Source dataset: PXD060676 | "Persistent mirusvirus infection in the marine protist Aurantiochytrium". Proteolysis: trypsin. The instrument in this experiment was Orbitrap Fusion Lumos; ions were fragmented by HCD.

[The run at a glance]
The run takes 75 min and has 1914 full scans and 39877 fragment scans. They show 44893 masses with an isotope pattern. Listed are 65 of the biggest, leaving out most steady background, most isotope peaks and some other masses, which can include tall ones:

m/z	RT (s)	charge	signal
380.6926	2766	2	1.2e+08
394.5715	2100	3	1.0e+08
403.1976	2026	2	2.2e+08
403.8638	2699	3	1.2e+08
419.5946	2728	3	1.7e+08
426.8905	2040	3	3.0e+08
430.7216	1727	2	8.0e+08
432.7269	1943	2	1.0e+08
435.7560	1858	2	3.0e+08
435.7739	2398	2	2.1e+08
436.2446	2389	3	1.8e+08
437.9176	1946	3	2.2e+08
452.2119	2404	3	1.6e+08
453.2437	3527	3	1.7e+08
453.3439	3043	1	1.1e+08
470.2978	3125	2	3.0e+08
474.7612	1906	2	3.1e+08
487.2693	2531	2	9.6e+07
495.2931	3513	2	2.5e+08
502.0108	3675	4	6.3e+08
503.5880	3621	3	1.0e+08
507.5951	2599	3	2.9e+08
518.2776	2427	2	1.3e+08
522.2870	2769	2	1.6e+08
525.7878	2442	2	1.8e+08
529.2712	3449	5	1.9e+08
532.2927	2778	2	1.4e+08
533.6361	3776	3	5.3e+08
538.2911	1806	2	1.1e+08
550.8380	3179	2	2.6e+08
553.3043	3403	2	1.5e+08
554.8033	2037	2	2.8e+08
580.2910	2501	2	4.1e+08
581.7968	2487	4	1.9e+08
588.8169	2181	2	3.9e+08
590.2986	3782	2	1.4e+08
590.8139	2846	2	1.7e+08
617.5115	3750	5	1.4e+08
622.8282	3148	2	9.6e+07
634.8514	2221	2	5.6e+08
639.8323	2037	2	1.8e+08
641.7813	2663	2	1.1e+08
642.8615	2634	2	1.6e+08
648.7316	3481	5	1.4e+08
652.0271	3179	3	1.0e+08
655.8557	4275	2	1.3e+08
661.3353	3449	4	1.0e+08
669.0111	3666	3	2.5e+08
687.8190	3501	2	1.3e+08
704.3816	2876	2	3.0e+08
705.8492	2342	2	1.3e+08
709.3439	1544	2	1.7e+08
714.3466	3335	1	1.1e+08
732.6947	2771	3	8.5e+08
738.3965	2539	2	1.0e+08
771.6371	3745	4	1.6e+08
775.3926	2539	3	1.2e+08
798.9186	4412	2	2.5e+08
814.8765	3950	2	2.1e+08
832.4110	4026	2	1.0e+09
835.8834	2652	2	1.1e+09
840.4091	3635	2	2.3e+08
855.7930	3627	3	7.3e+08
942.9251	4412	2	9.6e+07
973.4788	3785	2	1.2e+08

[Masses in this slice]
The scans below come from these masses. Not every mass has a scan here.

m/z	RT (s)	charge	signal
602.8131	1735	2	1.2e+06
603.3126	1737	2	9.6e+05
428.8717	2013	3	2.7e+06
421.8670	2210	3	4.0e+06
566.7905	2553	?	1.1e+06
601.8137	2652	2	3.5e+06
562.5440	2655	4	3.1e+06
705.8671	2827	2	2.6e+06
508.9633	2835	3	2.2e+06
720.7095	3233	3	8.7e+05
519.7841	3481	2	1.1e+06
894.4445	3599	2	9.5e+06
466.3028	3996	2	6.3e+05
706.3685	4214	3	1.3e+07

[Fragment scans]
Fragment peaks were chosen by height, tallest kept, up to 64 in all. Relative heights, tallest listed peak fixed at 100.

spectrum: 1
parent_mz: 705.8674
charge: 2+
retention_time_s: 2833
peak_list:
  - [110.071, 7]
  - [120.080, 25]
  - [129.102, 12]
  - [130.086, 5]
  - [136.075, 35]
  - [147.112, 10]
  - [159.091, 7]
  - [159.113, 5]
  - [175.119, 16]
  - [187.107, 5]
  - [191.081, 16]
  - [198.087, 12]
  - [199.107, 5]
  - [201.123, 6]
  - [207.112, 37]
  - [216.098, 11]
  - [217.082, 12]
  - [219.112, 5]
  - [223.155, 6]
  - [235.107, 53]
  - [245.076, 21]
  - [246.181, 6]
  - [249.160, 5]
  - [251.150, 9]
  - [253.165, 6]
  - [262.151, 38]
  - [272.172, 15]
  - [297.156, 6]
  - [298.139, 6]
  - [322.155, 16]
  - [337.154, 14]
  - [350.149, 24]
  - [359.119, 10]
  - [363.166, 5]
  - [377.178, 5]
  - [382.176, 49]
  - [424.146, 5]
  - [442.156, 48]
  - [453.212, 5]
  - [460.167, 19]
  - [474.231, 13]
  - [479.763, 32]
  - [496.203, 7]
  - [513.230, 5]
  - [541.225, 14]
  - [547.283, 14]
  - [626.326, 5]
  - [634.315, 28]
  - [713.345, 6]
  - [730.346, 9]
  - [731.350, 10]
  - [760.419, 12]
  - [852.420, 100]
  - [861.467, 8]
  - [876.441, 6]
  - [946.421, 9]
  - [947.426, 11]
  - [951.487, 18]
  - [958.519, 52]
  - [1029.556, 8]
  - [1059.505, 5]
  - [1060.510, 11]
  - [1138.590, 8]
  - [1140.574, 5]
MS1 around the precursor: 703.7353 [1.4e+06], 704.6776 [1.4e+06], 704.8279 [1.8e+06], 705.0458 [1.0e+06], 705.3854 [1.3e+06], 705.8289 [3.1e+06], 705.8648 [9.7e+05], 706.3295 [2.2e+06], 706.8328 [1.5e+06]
Candidate peptides:
#1 AYFAPTGVQTEVK - secure, 99%
Peak annotations:
- 120.080: imm F
- 129.102: y1-H2O
- 130.086: y1-NH3
- 136.075: imm Y
- 147.112: y1
- 207.112: a2
- 235.107: b2
- 246.181: y2
- 382.176: b3
- 453.212: b4
- 479.763: y9 2+
- 760.419: y7
- 861.467: y8
- 958.519: y9
- 1029.556: y10

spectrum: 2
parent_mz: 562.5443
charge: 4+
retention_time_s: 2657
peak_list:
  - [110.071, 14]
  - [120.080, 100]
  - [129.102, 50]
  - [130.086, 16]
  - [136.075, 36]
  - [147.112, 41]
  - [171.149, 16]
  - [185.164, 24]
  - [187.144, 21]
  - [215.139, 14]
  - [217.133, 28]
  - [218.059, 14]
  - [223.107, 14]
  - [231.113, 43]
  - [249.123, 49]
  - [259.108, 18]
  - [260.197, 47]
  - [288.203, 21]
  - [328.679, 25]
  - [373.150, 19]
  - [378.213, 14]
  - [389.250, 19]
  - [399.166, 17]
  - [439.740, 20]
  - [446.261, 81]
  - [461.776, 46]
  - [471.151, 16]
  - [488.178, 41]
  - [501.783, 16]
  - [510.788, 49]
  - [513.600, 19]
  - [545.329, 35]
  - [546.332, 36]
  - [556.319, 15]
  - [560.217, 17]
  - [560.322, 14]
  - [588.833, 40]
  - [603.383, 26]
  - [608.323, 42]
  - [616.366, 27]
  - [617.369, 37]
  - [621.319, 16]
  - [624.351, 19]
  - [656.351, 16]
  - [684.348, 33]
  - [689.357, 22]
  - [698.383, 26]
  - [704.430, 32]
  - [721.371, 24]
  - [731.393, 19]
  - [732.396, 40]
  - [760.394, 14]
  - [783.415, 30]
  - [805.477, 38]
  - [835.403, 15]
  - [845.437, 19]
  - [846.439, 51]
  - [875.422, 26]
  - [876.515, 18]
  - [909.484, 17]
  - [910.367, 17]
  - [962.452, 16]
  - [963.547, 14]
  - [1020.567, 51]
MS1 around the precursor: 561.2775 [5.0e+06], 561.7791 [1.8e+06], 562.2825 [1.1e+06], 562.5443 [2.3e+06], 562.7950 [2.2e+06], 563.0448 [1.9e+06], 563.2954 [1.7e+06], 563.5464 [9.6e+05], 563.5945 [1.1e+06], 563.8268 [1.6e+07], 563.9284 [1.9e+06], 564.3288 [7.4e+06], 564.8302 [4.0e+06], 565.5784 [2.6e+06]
Candidate peptides:
#1 FGGVH(+15.99)GVINCAGVGSATTTINKK - favoured, 65%
Peak annotations:
- 110.071: imm H
- 120.080: imm F
- 129.102: y1-H2O
- 130.086: y1-NH3
- 147.112: y1
- 389.250: y3
- 501.783: y10-H2O 2+
- 510.788: y10 2+
- 560.322: y11 2+
- 588.833: y12 2+
- 603.383: y5
- 624.351: y13 2+
- 704.430: y6
- 783.415: b8
- 805.477: y7
- 876.515: y8
- 963.547: y9
- 1020.567: y10

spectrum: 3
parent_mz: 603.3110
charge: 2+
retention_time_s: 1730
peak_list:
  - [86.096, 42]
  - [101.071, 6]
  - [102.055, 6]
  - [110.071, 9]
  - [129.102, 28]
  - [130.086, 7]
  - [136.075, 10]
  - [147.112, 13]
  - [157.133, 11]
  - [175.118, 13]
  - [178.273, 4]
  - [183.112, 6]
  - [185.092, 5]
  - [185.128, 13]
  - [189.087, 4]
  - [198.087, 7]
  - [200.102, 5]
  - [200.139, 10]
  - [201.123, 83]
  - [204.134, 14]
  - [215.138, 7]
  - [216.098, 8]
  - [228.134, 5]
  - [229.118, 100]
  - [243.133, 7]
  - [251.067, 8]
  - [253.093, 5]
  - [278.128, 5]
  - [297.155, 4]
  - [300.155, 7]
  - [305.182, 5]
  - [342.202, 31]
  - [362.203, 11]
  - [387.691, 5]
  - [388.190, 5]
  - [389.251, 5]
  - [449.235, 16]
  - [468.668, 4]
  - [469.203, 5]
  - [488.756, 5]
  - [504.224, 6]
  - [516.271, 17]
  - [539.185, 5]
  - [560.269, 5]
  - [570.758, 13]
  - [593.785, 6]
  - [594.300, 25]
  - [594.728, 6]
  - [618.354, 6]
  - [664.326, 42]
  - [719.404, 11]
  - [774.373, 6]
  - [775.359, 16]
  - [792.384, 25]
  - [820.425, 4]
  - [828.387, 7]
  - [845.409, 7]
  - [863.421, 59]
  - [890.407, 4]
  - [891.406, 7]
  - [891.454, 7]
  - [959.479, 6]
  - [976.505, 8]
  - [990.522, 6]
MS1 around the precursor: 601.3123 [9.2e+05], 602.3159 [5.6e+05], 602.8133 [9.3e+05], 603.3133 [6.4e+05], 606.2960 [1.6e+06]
Candidate peptides:
#1 DLIAQSQSGTGK at M+1 - secure, 99%
Peak annotations:
- 86.096: imm L/I
- 101.071: imm Q
- 129.102: y1-H2O
- 130.086: y1-NH3
- 147.112: y1
- 157.133: int. IA-CO
- 185.128: int. IA
- 198.087: int. QS-H2O
- 200.102: int. AQ
- 201.123: a2
- 204.134: y2
- 216.098: int. QS
- 229.118: b2
- 305.182: y3
- 342.202: b3
- 362.203: y4
- 387.691: y8-H2O 2+
- 388.190: y8-H2O 2+ iso1
- 449.235: y5
- 488.756: y10 2+
- 560.269: y6-NH3
- 594.300: precursor-NH3 2+
- 664.326: y7
- 774.373: y8-H2O
- 775.359: y8-NH3
- 792.384: y8
- 845.409: y9-H2O
- 863.421: y9
- 959.479: y10-NH3
- 976.505: y10

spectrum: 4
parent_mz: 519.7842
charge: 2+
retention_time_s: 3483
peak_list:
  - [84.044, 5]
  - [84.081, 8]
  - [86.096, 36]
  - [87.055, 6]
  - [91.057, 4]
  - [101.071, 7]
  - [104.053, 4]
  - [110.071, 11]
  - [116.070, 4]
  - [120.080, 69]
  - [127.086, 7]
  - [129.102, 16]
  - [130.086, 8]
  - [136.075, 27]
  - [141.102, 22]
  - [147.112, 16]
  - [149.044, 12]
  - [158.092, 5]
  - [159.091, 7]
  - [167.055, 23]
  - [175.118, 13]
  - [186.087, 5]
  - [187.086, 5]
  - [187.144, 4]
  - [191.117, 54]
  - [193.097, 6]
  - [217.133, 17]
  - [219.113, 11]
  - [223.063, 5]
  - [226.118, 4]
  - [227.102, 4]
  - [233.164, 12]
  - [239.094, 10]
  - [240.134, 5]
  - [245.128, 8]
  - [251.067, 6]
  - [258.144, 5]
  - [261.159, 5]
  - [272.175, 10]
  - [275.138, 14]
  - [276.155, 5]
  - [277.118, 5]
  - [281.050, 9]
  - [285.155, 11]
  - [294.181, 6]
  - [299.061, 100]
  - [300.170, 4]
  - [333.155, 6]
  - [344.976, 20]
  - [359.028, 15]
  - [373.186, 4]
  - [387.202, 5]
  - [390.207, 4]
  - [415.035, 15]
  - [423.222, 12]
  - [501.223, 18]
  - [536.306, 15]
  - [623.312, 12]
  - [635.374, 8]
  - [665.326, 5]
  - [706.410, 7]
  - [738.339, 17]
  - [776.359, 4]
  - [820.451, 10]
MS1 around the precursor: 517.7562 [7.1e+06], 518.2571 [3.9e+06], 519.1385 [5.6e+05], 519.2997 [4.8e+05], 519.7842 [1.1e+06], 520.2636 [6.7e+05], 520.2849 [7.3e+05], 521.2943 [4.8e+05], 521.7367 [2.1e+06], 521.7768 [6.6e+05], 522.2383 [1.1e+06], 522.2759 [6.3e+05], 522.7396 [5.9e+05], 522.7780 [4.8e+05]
Candidate peptides:
#1 AFNAVLFEK - secure, 99%
Peak annotations:
- 84.044: imm E-H2O
- 84.081: imm K-NH3
- 86.096: imm L/I
- 87.055: imm N
- 120.080: imm F
- 129.102: y1-H2O
- 130.086: y1-NH3
- 147.112: y1
- 191.117: a2
- 219.113: b2
- 258.144: y2-H2O
- 276.155: y2
- 285.155: int. NAV
- 333.155: b3
- 423.222: y3
- 536.306: y4
- 635.374: y5
- 706.410: y6
- 820.451: y7

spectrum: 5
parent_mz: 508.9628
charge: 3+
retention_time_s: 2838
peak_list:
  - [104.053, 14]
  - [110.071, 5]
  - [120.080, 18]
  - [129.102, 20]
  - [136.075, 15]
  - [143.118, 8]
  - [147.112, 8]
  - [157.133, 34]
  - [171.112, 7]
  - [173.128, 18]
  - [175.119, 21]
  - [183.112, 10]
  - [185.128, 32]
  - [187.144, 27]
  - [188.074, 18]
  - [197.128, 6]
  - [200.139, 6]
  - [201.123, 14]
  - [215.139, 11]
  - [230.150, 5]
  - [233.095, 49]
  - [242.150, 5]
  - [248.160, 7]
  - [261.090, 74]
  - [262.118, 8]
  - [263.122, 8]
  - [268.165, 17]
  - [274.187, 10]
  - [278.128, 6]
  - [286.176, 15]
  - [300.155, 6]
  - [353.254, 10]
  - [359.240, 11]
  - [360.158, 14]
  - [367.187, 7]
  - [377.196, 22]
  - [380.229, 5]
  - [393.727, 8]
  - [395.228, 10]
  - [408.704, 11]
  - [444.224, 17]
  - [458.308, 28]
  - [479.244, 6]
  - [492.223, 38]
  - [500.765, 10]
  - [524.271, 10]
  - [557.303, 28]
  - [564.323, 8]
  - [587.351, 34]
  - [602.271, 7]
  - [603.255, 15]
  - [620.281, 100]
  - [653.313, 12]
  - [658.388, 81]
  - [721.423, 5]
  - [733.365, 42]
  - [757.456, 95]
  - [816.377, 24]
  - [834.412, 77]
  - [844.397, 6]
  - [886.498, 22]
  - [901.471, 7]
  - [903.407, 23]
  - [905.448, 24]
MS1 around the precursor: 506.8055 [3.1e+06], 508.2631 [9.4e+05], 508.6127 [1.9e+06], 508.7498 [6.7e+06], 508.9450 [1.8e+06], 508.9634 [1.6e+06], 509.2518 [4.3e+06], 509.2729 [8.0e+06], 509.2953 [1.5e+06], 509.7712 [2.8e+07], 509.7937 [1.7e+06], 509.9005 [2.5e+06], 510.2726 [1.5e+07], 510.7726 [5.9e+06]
Candidate peptides:
#1 QVAVLLDTKGPEVR - probable, 90%
Peak annotations:
- 175.119: y1
- 200.139: a2
- 274.187: y2
- 380.229: b4-H2O
- 393.727: y7 2+
- 557.303: y5
- 564.323: y10 2+
- 721.423: b7-H2O
- 901.471: y8

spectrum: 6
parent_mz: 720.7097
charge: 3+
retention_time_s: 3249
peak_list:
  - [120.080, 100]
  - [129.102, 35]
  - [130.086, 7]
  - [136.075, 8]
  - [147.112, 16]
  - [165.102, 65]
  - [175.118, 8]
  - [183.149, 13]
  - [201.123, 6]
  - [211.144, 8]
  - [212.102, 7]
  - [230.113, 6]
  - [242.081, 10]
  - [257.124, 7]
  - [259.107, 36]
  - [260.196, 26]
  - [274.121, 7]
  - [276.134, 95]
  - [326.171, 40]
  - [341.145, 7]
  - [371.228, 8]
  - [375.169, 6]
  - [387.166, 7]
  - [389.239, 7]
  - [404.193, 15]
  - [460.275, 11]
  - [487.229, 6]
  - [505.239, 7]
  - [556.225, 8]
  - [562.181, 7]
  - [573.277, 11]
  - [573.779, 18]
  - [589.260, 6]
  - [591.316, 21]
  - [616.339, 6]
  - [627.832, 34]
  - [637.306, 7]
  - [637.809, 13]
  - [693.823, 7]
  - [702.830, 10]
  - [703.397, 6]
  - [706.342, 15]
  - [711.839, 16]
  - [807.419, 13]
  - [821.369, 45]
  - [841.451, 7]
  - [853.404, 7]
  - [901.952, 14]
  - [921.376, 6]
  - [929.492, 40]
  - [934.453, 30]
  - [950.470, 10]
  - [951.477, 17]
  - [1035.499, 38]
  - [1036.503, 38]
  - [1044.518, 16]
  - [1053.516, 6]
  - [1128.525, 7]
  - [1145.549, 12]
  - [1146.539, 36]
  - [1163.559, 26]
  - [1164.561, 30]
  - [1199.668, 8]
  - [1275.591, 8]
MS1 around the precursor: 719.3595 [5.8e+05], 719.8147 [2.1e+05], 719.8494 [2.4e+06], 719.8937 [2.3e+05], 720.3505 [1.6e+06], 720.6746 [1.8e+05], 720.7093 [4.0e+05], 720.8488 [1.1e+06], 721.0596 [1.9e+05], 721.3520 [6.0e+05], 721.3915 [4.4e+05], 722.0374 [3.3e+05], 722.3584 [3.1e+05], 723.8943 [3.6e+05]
Candidate peptides:
#1 DLKPENILLTSKDDDDSIK at M+1 - uncertain, 40%
Peak annotations:
- 129.102: y1-H2O
- 130.086: y1-NH3
- 147.112: y1
- 201.123: a2
- 260.196: y2
- 901.952: y16 2+
- 950.470: b17 2+

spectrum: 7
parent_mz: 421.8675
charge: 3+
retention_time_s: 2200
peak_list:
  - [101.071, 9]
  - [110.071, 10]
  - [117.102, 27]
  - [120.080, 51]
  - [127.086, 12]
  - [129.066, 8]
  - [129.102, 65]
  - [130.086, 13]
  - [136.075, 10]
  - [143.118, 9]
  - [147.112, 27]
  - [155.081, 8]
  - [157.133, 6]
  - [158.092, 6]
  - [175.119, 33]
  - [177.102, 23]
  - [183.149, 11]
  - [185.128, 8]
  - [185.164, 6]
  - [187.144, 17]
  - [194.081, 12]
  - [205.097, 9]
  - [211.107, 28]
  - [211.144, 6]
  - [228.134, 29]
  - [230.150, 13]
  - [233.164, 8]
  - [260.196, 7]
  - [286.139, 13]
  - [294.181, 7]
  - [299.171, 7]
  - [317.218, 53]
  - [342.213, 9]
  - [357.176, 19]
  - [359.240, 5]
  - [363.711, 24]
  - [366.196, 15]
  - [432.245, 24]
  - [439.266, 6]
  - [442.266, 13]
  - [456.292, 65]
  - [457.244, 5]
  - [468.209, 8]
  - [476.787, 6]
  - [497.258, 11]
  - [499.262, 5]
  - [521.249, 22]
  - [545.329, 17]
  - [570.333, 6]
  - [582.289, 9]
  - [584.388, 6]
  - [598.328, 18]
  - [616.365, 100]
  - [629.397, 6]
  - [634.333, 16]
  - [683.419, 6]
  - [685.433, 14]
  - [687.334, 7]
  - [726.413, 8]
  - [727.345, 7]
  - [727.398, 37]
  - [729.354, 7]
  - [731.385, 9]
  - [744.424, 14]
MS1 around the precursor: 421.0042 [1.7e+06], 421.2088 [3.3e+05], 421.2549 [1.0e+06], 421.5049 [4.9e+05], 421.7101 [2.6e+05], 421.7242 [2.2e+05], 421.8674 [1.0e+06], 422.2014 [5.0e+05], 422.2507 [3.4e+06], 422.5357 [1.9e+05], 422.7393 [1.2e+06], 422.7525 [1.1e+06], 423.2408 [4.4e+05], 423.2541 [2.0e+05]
Candidate peptides:
#1 AGGFGFETANHR - uncertain, 40%
#2 APSTEGM(+15.99)DAQLK - outside chance, 30%
The fragments do not clearly separate these candidates.
Peak annotations for the leading candidate:
- 101.071: a2
- 110.071: imm H
- 120.080: imm F
- 129.066: b2
- 158.092: a3
- 175.119: y1
- 205.097: y3-NH3 2+
- 497.258: y4
- 727.345: y6

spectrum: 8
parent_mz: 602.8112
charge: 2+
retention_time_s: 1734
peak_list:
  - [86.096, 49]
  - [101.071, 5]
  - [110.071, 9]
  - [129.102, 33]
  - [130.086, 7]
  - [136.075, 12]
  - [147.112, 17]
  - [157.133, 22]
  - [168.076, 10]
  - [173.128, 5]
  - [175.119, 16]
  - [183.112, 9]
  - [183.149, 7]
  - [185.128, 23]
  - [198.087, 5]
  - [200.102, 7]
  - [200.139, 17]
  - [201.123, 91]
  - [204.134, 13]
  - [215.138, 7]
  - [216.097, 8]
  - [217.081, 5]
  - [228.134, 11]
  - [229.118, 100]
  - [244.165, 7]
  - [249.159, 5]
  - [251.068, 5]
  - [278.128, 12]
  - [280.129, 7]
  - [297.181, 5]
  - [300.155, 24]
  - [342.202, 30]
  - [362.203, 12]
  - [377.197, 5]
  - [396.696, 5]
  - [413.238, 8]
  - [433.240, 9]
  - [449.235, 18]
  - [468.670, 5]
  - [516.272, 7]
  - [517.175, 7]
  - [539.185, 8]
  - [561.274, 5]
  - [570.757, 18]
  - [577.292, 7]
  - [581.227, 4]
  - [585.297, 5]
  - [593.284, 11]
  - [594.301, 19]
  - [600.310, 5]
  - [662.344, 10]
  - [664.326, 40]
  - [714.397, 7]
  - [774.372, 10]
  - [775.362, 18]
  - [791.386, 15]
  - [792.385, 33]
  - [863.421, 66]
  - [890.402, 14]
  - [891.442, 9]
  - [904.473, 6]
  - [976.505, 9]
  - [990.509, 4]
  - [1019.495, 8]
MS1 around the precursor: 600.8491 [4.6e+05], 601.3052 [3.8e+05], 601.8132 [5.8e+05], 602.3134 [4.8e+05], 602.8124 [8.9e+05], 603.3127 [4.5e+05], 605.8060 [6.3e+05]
Candidate peptides:
#1 DLIAQSQSGTGK - secure, 99%
Peak annotations:
- 86.096: imm L/I
- 101.071: imm Q
- 129.102: y1-H2O
- 130.086: y1-NH3
- 147.112: y1
- 157.133: int. IA-CO
- 185.128: int. IA
- 198.087: int. QS-H2O
- 200.102: int. AQ
- 201.123: a2
- 204.134: y2
- 216.097: int. QS
- 229.118: b2
- 342.202: b3
- 362.203: y4
- 396.696: y8 2+
- 413.238: b4
- 449.235: y5
- 577.292: y6
- 594.301: precursor-NH3 2+
- 664.326: y7
- 774.372: y8-H2O
- 775.362: y8-NH3
- 792.385: y8
- 863.421: y9
- 976.505: y10

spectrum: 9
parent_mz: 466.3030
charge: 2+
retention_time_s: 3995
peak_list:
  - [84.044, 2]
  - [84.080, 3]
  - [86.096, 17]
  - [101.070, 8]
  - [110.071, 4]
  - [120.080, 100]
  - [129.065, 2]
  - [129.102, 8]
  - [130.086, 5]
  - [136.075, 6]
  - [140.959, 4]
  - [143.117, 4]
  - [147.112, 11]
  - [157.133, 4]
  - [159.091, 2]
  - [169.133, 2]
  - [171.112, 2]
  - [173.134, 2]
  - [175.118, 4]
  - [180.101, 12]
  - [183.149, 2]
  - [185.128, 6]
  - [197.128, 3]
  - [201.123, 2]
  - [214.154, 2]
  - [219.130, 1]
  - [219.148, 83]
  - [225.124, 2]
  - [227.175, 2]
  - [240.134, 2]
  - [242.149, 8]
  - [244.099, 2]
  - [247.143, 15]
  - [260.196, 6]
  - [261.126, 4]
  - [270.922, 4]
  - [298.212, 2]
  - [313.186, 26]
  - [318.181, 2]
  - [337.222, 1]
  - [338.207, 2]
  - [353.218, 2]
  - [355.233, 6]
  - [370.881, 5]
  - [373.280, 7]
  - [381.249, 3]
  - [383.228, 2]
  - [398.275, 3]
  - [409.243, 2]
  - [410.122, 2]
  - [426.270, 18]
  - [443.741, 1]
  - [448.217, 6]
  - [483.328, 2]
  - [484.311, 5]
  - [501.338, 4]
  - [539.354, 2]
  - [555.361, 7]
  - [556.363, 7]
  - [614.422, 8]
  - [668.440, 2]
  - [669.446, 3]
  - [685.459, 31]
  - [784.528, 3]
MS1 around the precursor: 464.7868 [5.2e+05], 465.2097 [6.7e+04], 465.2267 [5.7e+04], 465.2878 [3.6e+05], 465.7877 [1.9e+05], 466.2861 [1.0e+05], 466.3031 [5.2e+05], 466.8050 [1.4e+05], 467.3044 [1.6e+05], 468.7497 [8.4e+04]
Candidate peptides:
#1 FVALQLLK - secure, 99%
Peak annotations:
- 84.044: imm Q-NH3
- 84.080: imm K-NH3
- 86.096: imm L/I
- 101.070: imm Q
- 120.080: imm F
- 129.102: y1-H2O
- 130.086: y1-NH3
- 143.117: int. VA-CO
- 147.112: y1
- 157.133: int. AL-CO
- 171.112: int. VA
- 185.128: int. AL
- 214.154: int. LQ-CO
- 219.148: a2
- 227.175: int. LL
- 242.149: int. LQ
- 247.143: b2
- 260.196: y2
- 313.186: int. ALQ
- 318.181: b3
- 355.233: int. LQL
- 373.280: y3
- 426.270: int. ALQL
- 483.328: y4-H2O
- 484.311: y4-NH3
- 501.338: y4
- 614.422: y5
- 685.459: y6
- 784.528: y7

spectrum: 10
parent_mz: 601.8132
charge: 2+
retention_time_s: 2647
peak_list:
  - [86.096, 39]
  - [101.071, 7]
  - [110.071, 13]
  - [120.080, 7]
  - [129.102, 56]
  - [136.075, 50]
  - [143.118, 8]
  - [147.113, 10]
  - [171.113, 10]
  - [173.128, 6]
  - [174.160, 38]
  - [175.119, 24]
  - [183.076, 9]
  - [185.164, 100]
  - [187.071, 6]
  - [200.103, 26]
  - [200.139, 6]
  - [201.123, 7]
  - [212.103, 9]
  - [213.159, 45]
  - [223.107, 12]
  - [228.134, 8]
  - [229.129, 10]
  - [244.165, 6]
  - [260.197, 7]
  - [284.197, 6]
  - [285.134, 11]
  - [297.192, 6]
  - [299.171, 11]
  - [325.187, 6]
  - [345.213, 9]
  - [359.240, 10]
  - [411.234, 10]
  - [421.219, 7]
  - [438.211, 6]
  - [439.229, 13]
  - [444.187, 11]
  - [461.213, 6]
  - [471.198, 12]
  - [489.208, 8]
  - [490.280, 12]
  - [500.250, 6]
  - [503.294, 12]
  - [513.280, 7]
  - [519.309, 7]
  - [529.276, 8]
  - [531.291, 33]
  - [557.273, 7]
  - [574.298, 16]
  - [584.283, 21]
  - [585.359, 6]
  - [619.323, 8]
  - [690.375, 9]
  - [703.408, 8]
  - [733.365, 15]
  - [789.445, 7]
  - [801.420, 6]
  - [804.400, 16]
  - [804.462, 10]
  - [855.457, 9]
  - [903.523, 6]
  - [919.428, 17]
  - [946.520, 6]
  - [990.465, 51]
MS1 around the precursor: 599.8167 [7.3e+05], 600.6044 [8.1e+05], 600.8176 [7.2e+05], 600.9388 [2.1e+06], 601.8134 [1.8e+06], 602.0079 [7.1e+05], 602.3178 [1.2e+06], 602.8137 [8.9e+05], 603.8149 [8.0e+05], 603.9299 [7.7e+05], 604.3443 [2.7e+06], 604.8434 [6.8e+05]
Candidate peptides:
#1 IVADANEMLAR - secure, 99%
Peak annotations:
- 86.096: imm L/I
- 175.119: y1
- 185.164: a2
- 213.159: b2
- 229.129: y2-NH3
- 284.197: b3
- 359.240: y3
- 490.280: y4
- 619.323: y5
- 733.365: y6
- 804.400: y7
- 919.428: y8
- 990.465: y9

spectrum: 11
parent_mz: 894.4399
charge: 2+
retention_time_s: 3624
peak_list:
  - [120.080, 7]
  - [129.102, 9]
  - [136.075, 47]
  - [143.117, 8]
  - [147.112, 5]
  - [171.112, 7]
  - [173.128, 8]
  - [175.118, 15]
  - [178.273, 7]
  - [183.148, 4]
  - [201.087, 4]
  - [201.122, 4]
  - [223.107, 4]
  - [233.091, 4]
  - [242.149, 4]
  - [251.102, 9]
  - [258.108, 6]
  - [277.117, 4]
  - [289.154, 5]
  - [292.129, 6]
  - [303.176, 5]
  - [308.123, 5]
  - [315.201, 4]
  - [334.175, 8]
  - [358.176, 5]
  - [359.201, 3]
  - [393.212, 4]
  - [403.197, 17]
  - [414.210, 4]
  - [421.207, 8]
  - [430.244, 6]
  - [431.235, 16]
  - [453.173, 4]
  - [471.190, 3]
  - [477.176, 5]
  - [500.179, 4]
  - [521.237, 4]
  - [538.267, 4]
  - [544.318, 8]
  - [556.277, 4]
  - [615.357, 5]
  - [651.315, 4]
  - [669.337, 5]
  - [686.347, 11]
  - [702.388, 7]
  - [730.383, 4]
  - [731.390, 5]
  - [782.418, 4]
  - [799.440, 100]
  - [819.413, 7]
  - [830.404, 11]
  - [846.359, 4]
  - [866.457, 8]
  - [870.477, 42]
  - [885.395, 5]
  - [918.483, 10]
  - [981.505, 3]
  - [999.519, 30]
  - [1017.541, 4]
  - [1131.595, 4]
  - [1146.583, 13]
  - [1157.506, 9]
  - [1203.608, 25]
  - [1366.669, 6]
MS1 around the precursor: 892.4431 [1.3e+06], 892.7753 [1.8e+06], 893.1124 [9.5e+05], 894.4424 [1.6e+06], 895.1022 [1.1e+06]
Candidate peptides:
#1 GIYSYGFEAPSAIQQR at M+1 - secure, 99%
Peak annotations:
- 120.080: imm F
- 136.075: imm Y
- 143.117: a2
- 171.112: b2
- 175.118: y1
- 201.087: int. EA
- 223.107: int. YS-CO
- 233.091: int. YS-H2O
- 242.149: int. IQ
- 251.102: int. YS
- 277.117: int. FE
- 303.176: y2
- 308.123: int. SYG
- 334.175: b3
- 393.212: a4
- 403.197: b4-H2O
- 414.210: y3-NH3
- 421.207: b4
- 431.235: y3
- 471.190: int. YSYG
- 544.318: y4
- 615.357: y5
- 702.388: y6
- 782.418: y7-NH3
- 799.440: y7
- 870.477: y8
- 981.505: y9-H2O
- 999.519: y9
- 1146.583: y10
- 1203.608: y11
- 1366.669: y12

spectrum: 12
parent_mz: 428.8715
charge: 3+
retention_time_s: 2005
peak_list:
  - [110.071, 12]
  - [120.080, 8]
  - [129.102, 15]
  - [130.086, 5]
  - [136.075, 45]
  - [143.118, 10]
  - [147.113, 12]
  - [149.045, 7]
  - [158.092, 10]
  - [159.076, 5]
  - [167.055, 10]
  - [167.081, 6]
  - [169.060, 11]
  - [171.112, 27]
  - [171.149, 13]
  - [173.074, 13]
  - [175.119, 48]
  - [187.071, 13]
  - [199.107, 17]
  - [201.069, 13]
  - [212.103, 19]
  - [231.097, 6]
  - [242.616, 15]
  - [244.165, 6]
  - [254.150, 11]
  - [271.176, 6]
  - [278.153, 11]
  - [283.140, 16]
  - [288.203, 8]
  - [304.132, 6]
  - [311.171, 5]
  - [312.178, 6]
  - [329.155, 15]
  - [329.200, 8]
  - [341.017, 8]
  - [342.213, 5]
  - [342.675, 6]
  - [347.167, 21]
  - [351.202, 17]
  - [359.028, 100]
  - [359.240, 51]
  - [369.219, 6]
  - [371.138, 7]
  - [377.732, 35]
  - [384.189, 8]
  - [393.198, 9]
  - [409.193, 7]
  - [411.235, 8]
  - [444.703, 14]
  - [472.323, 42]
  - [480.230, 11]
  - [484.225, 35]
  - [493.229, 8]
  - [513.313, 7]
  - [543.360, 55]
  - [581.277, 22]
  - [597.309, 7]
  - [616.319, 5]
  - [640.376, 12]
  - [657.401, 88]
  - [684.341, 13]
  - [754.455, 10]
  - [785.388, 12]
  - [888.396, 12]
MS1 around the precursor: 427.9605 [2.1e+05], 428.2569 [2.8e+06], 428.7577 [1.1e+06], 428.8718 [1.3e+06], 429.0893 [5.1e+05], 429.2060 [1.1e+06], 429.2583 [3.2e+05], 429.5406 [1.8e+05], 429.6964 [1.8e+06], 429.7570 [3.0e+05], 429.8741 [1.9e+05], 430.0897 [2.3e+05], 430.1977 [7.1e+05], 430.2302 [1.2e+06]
Candidate peptides:
#1 EGIPCTSIHGDR - secure, 99%
Peak annotations:
- 110.071: imm H
- 158.092: y1-NH3
- 159.076: a2
- 169.060: b2-H2O
- 175.119: y1
- 187.071: b2
- 242.616: y4 2+
- 329.155: y3-H2O
- 342.675: y6 2+
- 347.167: y3
- 384.189: y7-H2O 2+
- 393.198: y7 2+
- 444.703: y8 2+
- 484.225: y4
- 493.229: y9 2+
- 597.309: y5
- 684.341: y6
- 785.388: y7
- 888.396: y8

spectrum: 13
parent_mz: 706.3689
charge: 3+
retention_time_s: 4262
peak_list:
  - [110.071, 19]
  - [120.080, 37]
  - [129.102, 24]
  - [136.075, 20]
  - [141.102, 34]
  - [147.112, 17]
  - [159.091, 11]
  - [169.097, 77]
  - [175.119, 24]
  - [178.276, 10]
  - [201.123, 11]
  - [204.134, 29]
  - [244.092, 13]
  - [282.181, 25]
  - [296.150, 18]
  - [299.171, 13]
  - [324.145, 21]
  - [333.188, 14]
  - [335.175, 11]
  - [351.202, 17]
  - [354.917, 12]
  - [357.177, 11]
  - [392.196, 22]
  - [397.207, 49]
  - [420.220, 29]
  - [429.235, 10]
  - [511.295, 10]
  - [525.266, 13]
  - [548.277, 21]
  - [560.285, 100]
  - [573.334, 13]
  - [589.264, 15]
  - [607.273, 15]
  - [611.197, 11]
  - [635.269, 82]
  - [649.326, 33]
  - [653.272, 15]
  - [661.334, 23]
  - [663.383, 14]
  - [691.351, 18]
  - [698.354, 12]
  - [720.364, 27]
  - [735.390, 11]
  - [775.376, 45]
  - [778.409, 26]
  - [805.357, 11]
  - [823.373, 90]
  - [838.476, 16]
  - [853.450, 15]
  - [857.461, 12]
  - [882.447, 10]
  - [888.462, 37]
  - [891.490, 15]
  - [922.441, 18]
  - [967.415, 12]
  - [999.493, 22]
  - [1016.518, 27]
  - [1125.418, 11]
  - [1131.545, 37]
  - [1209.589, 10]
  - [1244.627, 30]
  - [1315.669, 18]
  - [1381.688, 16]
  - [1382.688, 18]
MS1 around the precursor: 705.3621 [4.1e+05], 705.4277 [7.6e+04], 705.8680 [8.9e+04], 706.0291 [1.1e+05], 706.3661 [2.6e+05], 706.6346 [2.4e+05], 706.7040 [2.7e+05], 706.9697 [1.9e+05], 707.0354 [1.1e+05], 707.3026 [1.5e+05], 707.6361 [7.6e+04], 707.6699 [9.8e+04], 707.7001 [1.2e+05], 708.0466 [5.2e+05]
Candidate peptides:
#1 HWALNIPYYTHFTSPIR at M+1 - outside chance, 35%
Peak annotations:
- 110.071: imm H
- 120.080: imm F
- 136.075: imm Y
- 159.091: imm W
- 175.119: y1
- 296.150: a2
- 324.145: b2
- 429.235: y7 2+
- 573.334: y5
- 691.351: y11 2+
- 735.390: b6
- 857.461: y7
- 888.462: y15-NH3 2+
- 1381.688: y11
- 1382.688: y11 iso1

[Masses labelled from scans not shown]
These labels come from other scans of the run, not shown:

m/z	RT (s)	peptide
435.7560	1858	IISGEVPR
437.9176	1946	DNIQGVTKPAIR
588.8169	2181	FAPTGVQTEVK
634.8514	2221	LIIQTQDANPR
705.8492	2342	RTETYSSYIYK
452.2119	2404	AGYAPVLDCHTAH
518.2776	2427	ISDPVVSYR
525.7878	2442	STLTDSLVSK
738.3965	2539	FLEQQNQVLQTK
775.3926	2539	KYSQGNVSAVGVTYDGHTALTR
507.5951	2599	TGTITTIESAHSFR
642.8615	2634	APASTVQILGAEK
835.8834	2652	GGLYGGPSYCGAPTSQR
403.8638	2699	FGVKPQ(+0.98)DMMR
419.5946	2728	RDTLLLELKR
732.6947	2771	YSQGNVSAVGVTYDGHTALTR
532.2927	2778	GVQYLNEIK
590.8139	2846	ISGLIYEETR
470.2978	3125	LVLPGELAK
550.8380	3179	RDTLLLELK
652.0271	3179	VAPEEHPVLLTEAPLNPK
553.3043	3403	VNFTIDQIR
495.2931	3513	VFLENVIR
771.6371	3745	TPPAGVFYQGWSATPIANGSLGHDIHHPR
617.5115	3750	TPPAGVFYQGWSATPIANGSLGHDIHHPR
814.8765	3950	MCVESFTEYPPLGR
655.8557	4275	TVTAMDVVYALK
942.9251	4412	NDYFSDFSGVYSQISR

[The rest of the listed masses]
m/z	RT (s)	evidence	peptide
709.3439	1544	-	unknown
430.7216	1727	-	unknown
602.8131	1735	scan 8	DLIAQSQSGTGK
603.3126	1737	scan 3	DLIAQSQSGTGK at M+1
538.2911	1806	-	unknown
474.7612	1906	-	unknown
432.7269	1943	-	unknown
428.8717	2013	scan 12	EGIPCTSIHGDR
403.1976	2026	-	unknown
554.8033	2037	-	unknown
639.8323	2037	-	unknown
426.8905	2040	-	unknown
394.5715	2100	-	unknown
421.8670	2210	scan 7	AGGFGFETANHR (only a guess)
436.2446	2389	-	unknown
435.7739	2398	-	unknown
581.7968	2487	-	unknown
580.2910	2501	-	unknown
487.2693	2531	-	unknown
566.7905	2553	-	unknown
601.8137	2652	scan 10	IVADANEMLAR
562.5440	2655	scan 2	FGGVH(+15.99)GVINCAGVGSATTTINKK (uncertain)
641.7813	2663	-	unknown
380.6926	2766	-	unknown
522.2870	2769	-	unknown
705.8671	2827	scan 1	AYFAPTGVQTEVK
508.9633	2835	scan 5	QVAVLLDTKGPEVR
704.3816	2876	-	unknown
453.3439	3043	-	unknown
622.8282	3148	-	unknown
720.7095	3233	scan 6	DLKPENILLTSKDDDDSIK at M+1 (only a guess)
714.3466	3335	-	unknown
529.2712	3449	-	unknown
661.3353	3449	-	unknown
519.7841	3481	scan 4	AFNAVLFEK
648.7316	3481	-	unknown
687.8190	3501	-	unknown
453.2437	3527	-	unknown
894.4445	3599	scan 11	GIYSYGFEAPSAIQQR at M+1
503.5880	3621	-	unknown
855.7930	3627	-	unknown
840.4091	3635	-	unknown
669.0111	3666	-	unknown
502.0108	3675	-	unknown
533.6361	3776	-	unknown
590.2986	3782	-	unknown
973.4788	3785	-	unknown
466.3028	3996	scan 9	FVALQLLK
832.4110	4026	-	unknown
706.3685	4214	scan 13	HWALNIPYYTHFTSPIR at M+1 (only a guess)
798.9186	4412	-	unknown